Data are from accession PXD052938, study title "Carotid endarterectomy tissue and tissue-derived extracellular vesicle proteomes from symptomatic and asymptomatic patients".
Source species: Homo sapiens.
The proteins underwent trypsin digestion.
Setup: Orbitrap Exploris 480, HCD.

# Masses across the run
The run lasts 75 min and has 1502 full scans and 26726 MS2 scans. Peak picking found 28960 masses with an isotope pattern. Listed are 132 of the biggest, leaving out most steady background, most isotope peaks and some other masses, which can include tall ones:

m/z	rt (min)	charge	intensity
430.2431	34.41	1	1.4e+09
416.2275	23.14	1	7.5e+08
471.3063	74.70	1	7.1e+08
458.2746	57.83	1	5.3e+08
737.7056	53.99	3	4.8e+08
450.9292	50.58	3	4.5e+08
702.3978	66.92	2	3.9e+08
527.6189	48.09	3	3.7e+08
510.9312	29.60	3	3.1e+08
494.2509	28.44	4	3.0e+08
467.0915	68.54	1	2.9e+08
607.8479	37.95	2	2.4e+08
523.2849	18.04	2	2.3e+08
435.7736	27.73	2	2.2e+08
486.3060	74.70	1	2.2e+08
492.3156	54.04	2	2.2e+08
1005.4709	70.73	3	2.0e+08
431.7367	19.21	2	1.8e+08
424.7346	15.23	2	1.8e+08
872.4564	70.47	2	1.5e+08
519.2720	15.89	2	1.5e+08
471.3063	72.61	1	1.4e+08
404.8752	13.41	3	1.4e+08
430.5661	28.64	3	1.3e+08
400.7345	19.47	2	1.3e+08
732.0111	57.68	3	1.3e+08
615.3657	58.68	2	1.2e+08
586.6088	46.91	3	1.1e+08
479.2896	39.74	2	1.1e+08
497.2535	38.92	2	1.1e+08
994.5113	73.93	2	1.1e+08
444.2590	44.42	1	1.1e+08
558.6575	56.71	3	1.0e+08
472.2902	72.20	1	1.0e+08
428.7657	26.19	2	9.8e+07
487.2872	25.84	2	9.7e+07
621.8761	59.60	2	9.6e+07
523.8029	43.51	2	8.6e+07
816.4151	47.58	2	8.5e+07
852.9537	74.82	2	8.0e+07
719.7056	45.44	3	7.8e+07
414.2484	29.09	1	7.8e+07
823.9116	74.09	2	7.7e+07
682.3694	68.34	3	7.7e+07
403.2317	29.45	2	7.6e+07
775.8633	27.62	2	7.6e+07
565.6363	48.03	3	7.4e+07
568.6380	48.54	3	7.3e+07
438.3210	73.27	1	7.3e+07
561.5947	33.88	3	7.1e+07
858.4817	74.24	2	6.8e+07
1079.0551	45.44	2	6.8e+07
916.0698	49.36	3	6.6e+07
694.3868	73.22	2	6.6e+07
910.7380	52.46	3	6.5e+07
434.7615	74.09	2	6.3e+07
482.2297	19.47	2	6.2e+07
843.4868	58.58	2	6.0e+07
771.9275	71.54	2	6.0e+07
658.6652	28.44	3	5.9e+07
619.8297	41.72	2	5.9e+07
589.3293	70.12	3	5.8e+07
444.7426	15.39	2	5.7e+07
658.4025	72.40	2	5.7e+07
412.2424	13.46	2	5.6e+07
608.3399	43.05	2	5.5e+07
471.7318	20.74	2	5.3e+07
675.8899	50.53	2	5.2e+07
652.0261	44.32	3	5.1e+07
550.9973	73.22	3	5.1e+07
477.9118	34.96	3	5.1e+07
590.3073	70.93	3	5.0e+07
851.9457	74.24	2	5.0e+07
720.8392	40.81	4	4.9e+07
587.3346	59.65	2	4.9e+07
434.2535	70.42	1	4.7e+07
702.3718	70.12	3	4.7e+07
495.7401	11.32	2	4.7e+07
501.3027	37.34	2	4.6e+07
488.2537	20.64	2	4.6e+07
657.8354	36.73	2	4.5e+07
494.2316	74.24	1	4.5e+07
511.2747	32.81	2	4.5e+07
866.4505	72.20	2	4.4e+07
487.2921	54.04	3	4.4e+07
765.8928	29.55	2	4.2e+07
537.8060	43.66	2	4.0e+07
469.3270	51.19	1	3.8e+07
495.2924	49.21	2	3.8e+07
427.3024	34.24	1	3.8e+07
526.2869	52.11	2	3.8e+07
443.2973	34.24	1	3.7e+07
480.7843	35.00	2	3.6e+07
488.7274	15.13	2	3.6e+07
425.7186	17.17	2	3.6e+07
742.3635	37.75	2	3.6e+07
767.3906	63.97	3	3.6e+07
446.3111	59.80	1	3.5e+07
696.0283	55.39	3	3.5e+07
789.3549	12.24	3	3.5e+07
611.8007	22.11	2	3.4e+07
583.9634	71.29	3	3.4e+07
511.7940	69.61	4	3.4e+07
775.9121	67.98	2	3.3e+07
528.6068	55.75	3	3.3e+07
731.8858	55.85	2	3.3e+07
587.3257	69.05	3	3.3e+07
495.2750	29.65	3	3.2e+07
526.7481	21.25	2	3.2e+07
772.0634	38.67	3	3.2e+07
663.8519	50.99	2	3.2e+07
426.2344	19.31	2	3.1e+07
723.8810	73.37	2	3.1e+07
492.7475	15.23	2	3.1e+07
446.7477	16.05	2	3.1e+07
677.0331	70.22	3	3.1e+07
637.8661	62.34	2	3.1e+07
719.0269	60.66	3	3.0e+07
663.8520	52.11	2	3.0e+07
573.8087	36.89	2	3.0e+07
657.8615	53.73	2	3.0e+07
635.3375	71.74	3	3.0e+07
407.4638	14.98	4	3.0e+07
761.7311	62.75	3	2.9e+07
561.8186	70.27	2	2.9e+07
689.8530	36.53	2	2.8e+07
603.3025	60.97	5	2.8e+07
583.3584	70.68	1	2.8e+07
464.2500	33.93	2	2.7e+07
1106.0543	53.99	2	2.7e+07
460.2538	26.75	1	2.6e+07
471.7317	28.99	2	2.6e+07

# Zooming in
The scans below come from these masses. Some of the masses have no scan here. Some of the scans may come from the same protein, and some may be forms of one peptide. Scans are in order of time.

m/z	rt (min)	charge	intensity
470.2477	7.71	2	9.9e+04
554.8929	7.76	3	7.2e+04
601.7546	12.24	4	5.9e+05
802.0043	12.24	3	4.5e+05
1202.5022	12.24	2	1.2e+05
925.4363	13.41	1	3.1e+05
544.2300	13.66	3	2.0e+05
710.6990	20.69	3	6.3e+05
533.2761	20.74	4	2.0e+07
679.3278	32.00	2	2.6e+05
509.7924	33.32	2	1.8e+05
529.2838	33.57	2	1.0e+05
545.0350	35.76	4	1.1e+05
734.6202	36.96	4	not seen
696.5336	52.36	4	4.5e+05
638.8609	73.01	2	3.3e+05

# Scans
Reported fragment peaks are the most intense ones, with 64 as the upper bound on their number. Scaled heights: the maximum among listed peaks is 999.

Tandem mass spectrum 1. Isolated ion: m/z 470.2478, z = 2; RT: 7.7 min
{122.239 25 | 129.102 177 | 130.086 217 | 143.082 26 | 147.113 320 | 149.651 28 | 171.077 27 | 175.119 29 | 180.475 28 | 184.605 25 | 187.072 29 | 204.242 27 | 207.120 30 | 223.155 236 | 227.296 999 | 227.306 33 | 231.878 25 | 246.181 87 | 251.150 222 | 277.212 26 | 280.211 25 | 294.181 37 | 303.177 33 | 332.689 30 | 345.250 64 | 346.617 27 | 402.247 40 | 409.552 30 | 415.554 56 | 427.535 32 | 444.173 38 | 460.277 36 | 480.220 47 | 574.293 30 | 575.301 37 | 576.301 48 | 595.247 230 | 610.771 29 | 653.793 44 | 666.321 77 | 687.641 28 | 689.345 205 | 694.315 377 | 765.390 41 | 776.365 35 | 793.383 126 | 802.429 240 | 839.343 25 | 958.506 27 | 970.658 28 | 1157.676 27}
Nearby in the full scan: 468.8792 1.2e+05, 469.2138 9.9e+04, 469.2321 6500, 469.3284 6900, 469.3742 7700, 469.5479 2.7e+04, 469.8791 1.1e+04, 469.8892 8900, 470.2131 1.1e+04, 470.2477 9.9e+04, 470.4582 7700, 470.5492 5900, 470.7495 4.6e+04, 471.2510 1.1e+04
Peak identities:
mz,ion
147.113,y1 +K
246.181,y2 +V
345.250,y3 +V
460.277,y4 +D
575.301,y5 +D
689.345,y6 +N
802.429,y7 +L
251.150,b2 +HL
480.220,b4 +ND
595.247,b5 +D
694.315,b6 +V
793.383,b7 +V
129.102,y1-H2O
130.086,y1-NH3
223.155,a2
666.321,a6
765.390,a7
444.173,NDDV internal
Candidate: HLNDDVVK
Chance of being right: 0.99

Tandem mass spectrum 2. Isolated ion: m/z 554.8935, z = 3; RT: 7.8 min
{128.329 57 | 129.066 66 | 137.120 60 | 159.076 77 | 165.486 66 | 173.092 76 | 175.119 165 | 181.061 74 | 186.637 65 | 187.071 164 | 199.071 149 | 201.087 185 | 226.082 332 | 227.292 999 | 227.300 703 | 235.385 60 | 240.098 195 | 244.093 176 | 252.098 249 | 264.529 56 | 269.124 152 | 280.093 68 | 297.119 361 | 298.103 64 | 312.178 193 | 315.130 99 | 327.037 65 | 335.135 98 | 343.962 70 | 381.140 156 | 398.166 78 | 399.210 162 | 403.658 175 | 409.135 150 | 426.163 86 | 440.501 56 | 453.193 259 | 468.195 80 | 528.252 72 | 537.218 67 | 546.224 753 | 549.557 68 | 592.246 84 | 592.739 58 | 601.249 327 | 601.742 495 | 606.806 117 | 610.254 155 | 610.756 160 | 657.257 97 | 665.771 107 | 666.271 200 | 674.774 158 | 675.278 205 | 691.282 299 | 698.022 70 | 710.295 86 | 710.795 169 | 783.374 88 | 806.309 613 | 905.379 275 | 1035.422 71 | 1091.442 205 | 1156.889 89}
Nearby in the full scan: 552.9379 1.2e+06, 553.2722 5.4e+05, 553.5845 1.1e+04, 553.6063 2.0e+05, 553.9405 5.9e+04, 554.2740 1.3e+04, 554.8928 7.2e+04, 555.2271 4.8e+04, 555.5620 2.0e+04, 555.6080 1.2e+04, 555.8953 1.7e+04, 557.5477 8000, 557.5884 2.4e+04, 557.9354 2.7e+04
Peak identities:
mz,ion
175.119,y1 +R
312.178,y2 +H
399.210,y3 +S
528.252,y4 +E
691.282,y5 +M[+31.9898]
806.309,y6 +D
403.658,y6^2+
905.379,y7 +V
453.193,y7^2+
1091.442,y9 +GE
546.224,y9^2+
610.254,y10^2+ +Q
674.774,y11^2+ +E
710.295,y12^2+ +A
244.093,b2 +EN
315.130,b3 +A
537.218,y9-H2O^2+
601.249,y10-H2O^2+
601.742,y10-NH3^2+
665.771,y11-H2O^2+
226.082,b2-H2O
297.119,b3-H2O
298.103,b3-NH3
426.163,b4-H2O
159.076,GE-CO internal
173.092,AE-CO internal
187.071,GE internal
201.087,AE internal
610.756,y10^2+ isotope
675.278,y11^2+ isotope
Candidate: ENAEQGEVDM[+31.9898]ESHR
Chance of being right: 0.90

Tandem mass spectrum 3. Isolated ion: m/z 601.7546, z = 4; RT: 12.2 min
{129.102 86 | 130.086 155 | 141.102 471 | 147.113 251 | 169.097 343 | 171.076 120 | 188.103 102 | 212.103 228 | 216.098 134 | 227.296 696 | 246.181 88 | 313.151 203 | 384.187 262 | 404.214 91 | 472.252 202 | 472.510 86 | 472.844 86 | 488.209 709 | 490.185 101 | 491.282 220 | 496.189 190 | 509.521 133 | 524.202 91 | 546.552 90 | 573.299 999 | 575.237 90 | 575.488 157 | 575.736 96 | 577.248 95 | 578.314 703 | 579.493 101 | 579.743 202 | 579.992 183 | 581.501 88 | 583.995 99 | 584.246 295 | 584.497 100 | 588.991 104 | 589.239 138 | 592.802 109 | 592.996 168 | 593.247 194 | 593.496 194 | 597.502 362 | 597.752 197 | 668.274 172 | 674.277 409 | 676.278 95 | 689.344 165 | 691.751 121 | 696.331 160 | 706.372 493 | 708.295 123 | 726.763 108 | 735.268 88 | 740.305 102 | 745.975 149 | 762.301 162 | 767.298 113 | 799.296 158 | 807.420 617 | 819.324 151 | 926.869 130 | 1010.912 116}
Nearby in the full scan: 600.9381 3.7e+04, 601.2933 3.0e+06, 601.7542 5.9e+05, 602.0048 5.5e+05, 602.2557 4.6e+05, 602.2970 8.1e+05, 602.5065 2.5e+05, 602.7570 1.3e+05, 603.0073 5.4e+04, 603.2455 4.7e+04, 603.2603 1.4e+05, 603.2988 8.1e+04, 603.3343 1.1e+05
Peak identities:
mz,ion
147.113,y1 +K
246.181,y2 +V
491.282,y5 +GST
578.314,y6 +S
706.372,y7 +Q
807.420,y8 +T
404.214,y8^2+
762.301,y15^2+
819.324,y16^2+ +N
926.869,y19^2+ +SGA
1010.912,y21^2+ +PA
583.995,y24^4+ +PNT
169.097,b2 +AP
384.187,b4 +NT
696.331,b8
129.102,y1-H2O
130.086,y1-NH3
689.344,y7-NH3
141.102,a2
597.502,prec-NH3^4+
216.098,ASG internal
313.151,PNT internal
597.752,prec-NH3^4+ isotope
Candidate: APNTPASGANGDGSM[+15.9949]SQTQSGSTVK and a calcium ion in place of two protons (+37.947 Da), position not fixed by the fragments
Chance of being right: 0.90

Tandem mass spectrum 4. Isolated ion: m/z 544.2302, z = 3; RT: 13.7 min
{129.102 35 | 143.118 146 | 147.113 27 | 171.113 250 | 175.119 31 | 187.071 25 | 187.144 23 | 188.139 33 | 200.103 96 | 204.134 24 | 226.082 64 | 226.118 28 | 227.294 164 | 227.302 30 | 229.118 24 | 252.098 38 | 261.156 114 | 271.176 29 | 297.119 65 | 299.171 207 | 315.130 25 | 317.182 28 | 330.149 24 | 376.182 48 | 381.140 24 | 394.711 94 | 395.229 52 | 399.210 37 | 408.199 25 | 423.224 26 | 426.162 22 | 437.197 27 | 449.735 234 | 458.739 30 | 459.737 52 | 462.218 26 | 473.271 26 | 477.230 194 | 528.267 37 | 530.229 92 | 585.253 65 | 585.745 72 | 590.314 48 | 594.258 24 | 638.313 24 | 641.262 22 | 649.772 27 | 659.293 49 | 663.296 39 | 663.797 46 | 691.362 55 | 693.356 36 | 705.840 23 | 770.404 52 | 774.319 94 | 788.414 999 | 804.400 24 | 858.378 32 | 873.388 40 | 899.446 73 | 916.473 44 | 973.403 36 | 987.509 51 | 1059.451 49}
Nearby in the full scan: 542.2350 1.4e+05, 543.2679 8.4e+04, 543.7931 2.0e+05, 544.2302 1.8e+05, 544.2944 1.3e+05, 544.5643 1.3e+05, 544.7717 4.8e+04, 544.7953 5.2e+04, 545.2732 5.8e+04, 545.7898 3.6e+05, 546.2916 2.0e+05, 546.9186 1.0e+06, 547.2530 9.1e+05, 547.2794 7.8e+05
Compared with scan 2, this peptide measures about 31.99 Da lighter. The peaks in common include scan 2's b3, y1 and y3. Moved by the same mass, divided by the ion's charge: scan 2's y5 to 659.293, y6 to 774.319, y7 to 873.388, y7^2+ to 437.197, y9 to 1059.451.
Peak identities:
mz,ion
175.119,y1 +R
399.210,y3 +SH
659.293,y5 +ME
330.149,y5^2+
774.319,y6 +D
873.388,y7 +V
437.197,y7^2+
1059.451,y9 +GE
530.229,y9^2+
594.258,y10^2+ +Q
315.130,b3 +ENA
585.253,y10-H2O^2+
585.745,y10-NH3^2+
649.772,y11-H2O^2+
226.082,b2-H2O
297.119,b3-H2O
426.162,b4-H2O
Candidate: ENAEQGEVDMESHR
Chance of being right: 0.99
Further peaks fit a co-eluting peptide: VAQPTITDNK/2 at m/z 543.79, with y1 147.113, b2 171.113, y2 261.156, b3 299.171, y3 376.182, y4 477.230, y5 590.314, y6 691.362, y7 788.414, y8 916.473, y9 987.509

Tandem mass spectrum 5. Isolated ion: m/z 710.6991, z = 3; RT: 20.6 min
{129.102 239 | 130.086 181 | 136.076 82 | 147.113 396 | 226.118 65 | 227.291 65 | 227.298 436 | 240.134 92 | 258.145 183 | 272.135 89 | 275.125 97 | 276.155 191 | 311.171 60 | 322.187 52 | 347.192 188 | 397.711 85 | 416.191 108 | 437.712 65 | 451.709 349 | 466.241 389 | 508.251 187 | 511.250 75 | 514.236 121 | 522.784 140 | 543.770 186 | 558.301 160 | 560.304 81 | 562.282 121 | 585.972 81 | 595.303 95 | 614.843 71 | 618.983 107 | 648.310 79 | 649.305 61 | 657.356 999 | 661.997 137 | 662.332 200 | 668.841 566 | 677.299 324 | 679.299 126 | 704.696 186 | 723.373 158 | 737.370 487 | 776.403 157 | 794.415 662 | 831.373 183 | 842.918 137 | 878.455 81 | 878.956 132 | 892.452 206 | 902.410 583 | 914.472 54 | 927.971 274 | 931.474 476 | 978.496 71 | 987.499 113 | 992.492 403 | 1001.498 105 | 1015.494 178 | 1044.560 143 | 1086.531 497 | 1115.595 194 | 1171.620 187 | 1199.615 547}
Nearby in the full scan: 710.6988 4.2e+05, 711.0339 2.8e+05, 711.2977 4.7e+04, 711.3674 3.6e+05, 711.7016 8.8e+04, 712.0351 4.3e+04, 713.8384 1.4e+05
Peak identities:
mz,ion
147.113,y1 +K
276.155,y2 +E
347.192,y3 +A
560.304,y5 +NV
657.356,y6 +P
794.415,y7 +H
397.711,y7^2+
931.474,y8 +H
466.241,y8^2+
1044.560,y9 +I
522.784,y9^2+
1115.595,y10 +A
558.301,y10^2+
614.843,y11^2+ +I
987.499,y18^2+
272.135,b2 +RD
514.236,b4 +QN
677.299,b5 +Y
831.373,b7 +PG
416.191,b7^2+
902.410,b8 +A
451.709,b8^2+
1015.494,b9 +I
508.251,b9^2+
1086.531,b10 +A
543.770,b10^2+
1199.615,b11 +I
668.841,b12^2+ +H
737.370,b13^2+ +H
842.918,b15^2+ +PN
892.452,b16^2+ +V
927.971,b17^2+ +A
992.492,b18^2+ +E
129.102,y1-H2O
130.086,y1-NH3
258.145,y2-H2O
776.403,y7-H2O
978.496,y18-H2O^2+
649.305,a5
1171.620,a11
704.696,prec-H2O^3+
226.118,PGA internal
275.125,HH internal
311.171,PNV internal
322.187,AIH internal
511.250,PNVAE internal
136.076,Y immonium
Candidate: RDQNYPGAIAIHHPNVAEK
Chance of being right: 0.99

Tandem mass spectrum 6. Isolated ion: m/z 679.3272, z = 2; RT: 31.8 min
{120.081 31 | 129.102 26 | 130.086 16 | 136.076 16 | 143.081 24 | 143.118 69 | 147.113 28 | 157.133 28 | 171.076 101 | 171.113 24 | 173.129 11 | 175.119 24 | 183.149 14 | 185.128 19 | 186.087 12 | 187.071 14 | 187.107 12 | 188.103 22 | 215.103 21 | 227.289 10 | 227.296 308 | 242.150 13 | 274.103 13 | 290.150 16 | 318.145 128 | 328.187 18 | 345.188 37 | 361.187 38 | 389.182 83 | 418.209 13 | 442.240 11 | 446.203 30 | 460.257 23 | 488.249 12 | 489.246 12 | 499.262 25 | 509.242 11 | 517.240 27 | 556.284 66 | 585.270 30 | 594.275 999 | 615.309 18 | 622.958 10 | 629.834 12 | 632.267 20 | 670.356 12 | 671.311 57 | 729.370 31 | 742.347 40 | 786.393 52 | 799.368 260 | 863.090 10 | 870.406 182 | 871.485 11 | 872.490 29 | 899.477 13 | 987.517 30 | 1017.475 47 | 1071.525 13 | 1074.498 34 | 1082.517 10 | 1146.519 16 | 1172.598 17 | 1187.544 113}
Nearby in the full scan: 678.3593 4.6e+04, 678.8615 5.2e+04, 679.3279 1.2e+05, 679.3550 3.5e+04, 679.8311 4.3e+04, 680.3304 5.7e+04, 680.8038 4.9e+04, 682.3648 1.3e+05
Peak identities:
mz,ion
175.119,y1 +R
442.240,y4 +P[+15.9949]GP
499.262,y5 +G
556.284,y6 +G
671.311,y7 +D
742.347,y8 +A
799.368,y9 +G
870.406,y10 +A
1017.475,y11 +F
509.242,y11^2+
1074.498,y12 +G
1187.544,y13 +P[+15.9949]
594.275,y13^2+
171.113,b2 +GI
488.249,b5 +P[+15.9949]GF
585.270,y13-H2O^2+
143.118,a2
460.257,a5
143.081,P[+15.9949]G-CO internal
171.076,P[+15.9949]G internal
187.071,AD internal
318.145,P[+15.9949]GF internal
389.182,P[+15.9949]GFA internal
446.203,P[+15.9949]GFAG internal
517.240,P[+15.9949]GFAGA internal
120.081,F immonium
Candidate: GIP[+15.9949]GFAGADGGP[+15.9949]GPR
Chance of being right: 0.40
Runners-up: GIP[+15.9949]GFAGADGGPGP[+15.9949]R (0.30)
The site of the modification is ambiguous.

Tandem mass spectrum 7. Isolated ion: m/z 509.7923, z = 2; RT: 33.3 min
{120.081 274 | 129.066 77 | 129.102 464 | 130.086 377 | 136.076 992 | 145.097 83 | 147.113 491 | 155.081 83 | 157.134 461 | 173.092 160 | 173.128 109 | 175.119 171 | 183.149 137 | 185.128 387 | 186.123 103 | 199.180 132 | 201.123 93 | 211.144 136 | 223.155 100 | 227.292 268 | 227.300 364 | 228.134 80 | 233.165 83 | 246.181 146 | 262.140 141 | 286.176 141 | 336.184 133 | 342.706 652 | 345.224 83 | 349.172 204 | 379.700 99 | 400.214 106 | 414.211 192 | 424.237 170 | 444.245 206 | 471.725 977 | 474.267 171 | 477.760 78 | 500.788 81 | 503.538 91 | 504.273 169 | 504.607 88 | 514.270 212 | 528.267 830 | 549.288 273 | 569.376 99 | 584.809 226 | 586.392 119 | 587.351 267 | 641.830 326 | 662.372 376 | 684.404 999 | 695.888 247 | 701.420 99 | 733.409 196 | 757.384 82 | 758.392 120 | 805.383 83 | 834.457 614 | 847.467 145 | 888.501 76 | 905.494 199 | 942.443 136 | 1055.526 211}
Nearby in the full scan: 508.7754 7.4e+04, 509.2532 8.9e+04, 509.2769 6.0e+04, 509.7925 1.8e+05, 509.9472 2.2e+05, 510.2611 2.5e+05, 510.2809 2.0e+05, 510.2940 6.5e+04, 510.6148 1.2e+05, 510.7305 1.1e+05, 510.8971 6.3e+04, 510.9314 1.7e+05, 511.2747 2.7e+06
Peak identities:
mz,ion
147.113,y1 +K
246.181,y2 +V
733.409,y7
834.457,y8 +T
185.128,b2 +AI
286.176,b3 +T
129.102,y1-H2O
130.086,y1-NH3
157.134,a2
500.788,prec-H2O^2+
Candidate: AITSTLADVK
Chance of being right: 0.99
Further peaks fit a co-eluting peptide: GDYPLEAVR/2 at m/z 510.26, with y1 175.119, y3 345.224, y4 474.267, y5 587.351, y6 684.404, y7 847.467

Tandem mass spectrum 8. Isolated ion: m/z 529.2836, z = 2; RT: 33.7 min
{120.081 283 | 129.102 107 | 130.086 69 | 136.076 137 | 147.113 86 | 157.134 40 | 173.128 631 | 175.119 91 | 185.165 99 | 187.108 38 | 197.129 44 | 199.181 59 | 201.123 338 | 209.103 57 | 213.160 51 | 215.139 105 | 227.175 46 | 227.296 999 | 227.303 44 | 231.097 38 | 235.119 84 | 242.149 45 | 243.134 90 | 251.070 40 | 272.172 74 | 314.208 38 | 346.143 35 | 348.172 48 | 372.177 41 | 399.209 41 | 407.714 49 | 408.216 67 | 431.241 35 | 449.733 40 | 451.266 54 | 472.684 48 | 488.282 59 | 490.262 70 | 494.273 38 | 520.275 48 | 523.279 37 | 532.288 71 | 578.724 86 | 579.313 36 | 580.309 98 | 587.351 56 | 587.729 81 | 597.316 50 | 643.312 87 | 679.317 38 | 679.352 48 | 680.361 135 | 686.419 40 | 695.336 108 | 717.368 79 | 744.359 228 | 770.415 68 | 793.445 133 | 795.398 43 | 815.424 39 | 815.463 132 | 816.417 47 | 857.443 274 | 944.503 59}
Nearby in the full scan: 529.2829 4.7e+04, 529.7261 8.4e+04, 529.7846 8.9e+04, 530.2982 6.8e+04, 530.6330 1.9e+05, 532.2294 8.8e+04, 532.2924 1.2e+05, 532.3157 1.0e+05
Peak identities:
mz,ion
147.113,y1 +K
643.312,y5
744.359,y6 +T
857.443,y7 +L
201.123,b2 +SL
314.208,b3 +L
129.102,y1-H2O
130.086,y1-NH3
579.313,y5-CH4SO
680.361,y6-CH4SO
793.445,y7-CH4SO
173.128,a2
520.275,prec-H2O^2+
136.076,Y immonium
Candidate: SLLTSM[+15.9949]YVK
Chance of being right: 0.99

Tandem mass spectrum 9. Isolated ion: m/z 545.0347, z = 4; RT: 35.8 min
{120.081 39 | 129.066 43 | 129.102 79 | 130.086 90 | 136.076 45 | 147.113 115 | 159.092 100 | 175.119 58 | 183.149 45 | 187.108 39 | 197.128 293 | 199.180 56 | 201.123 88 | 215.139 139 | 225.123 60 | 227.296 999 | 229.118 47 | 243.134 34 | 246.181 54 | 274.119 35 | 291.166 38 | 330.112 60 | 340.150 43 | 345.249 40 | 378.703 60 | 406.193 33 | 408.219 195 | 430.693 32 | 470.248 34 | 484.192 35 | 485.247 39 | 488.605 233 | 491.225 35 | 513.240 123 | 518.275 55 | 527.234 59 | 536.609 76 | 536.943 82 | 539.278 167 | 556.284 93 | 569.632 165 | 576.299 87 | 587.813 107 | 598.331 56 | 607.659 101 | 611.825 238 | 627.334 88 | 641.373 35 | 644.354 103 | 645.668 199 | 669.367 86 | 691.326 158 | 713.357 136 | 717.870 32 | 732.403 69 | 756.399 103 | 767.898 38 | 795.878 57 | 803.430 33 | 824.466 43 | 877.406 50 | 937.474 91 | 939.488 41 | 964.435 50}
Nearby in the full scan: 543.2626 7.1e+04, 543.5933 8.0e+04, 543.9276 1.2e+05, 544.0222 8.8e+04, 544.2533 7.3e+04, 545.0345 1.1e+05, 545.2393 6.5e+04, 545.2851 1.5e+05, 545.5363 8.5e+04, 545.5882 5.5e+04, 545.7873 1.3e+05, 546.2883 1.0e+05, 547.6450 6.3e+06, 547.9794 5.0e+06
Peak identities:
mz,ion
147.113,y1 +K
246.181,y2 +V
345.249,y3 +V
939.488,y8
470.248,y8^2+
611.825,y10^2+ +PK[+58.0055]
408.219,y10^3+
536.609,y13^3+ +NRD
569.632,y14^3+ +V
645.668,y16^3+ +DL
243.134,b2 +EI
129.102,y1-H2O
130.086,y1-NH3
225.123,b2-H2O
340.150,b3-H2O
937.474,b8-H2O
215.139,a2
485.247,VNRD internal
536.943,y13^3+ isotope
Candidate: EIDLVNRDPK[+58.0055]HLNDDVVK
Chance of being right: 0.40

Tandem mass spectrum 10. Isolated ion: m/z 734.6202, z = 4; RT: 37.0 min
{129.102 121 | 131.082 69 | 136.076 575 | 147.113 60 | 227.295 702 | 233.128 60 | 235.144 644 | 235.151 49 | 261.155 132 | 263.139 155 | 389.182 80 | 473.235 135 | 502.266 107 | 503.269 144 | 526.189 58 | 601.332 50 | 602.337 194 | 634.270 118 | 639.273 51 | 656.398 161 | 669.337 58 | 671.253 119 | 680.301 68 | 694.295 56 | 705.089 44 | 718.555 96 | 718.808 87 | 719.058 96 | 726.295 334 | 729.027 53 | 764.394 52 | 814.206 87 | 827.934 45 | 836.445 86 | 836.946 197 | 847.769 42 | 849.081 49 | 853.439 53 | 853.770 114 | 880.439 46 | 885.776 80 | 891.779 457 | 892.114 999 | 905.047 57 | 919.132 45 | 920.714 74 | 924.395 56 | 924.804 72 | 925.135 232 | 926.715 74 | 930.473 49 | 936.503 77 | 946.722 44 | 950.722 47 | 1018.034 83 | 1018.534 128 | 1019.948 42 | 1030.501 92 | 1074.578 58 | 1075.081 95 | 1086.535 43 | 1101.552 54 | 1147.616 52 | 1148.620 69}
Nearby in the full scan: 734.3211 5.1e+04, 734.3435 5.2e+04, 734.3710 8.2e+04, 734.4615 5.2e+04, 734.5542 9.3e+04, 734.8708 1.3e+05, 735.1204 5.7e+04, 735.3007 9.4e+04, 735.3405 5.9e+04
Peak identities:
mz,ion
147.113,y1 +K
261.155,y2 +N
131.082,y2^2+
473.235,y4 +PN[+0.9840]
601.332,y5 +K
764.394,y6 +Y
836.445,y14^2+
936.503,y16^2+ +TV
1018.034,y17^2+ +Y
1074.578,y18^2+ +L
853.439,y22^3+
891.779,y23^3+ +D
924.804,y24^3+ +V
263.139,b2 +YV
880.439,b15^2+
1086.535,b19^2+
129.102,y1-H2O
827.934,y14-NH3^2+
235.144,a2
136.076,Y immonium
853.770,y22^3+ isotope
892.114,y23^3+ isotope
1018.534,y17^2+ isotope
1075.081,y18^2+ isotope
Candidate: YVDSEGHLYTVPIREQGNIYKPN[+0.9840]NK
Chance of being right: 0.95

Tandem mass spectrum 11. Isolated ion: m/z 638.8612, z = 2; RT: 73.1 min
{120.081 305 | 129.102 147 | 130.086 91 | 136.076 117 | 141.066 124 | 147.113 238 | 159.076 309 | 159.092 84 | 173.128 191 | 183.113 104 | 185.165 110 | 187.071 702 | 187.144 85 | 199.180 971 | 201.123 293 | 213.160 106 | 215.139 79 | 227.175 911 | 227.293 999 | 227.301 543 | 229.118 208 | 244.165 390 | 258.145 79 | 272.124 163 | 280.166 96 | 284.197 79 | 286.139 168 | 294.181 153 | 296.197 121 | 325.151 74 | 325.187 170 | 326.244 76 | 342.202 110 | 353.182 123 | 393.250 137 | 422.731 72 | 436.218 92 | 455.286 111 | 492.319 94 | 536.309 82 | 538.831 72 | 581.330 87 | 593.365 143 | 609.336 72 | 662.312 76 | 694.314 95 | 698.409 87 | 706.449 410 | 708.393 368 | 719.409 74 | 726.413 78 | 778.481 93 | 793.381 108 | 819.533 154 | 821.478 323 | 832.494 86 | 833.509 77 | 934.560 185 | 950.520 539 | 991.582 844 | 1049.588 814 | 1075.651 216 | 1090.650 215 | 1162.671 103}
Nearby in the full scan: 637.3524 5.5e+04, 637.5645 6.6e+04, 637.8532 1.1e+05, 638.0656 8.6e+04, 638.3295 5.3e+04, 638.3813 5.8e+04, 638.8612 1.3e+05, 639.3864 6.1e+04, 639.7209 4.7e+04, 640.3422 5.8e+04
Peak identities:
mz,ion
147.113,y1 +K
294.181,y2 +F
393.250,y3 +V
492.319,y4 +V
593.365,y5 +T
706.449,y6 +L
819.533,y7 +I
934.560,y8 +D
991.582,y9 +G
1090.650,y10 +V
187.071,b2 +GE
286.139,b3 +V
129.102,y1-H2O
130.086,y1-NH3
325.151,b4-H2O
159.076,a2
258.145,a3
272.124,VGD internal
342.202,DIL internal
120.081,F immonium
Candidate: GEVGDILTVVFK
Chance of being right: 0.99
Further peaks fit a co-eluting peptide: ILVELATFLEK/2 at m/z 638.38, with b2 227.175, b3 326.244, b4 455.286, y4 536.309, y6 708.393, y7 821.478, y8 950.520, y9 1049.588, y10 1162.671

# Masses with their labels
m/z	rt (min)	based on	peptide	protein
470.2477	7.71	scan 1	HLNDDVVK	CAV1
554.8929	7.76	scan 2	ENAEQGEVDM[+31.9898]ESHR	CD99
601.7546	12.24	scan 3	APNTPASGANGDGSM[+15.9949]SQTQSGSTVK and a calcium ion in place of two protons (+37.947 Da), position not fixed by the fragments	Protease 1 (P15636) of Achromobacter lyticus, a contaminant
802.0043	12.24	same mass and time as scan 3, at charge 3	APNTPASGANGDGSM[+15.9949]SQTQSGSTVK with a calcium ion in place of two protons (+37.947 Da) (unlocalised)	Protease 1 (P15636) of Achromobacter lyticus, a contaminant
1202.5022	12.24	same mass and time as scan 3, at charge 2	APNTPASGANGDGSM[+15.9949]SQTQSGSTVK + a calcium ion in place of two protons (+37.947 Da) (site open)	Protease 1 (P15636) of Achromobacter lyticus, a contaminant
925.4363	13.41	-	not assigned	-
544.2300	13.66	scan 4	ENAEQGEVDMESHR	CD99
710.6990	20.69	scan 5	RDQNYPGAIAIHHPNVAEK	Protease 1 (P15636) of Achromobacter lyticus, a contaminant
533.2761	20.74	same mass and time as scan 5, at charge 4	RDQNYPGAIAIHHPNVAEK	Protease 1 (P15636) of Achromobacter lyticus, a contaminant
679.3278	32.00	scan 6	GIP[+15.9949]GFAGADGGP[+15.9949]GPR (only a guess)	COL4A2, if the peptide is right
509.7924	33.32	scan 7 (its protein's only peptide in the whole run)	AITSTLADVK	ADGRG4 (rests on one peptide)
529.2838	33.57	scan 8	SLLTSM[+15.9949]YVK	F8
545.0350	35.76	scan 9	EIDLVNRDPK[+58.0055]HLNDDVVK (only a guess)	CAV1, if the peptide is right
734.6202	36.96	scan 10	YVDSEGHLYTVPIREQGNIYKPN[+0.9840]NK	CAV1
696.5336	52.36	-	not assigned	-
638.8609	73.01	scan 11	GEVGDILTVVFK	HEPH

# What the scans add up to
- Scans 1 and 10: 2 peptides of Caveolin-1 (CAV1, Q03135). These scans cover residues 6-30 and 58-65 of its 178 residues. Scan 9 may belong here too.
- Scans 3 and 5: 2 peptides of Protease 1 (P15636, Achromobacter lyticus), a common contaminant. These scans cover residues 287-311 and 342-360 of its 653 residues.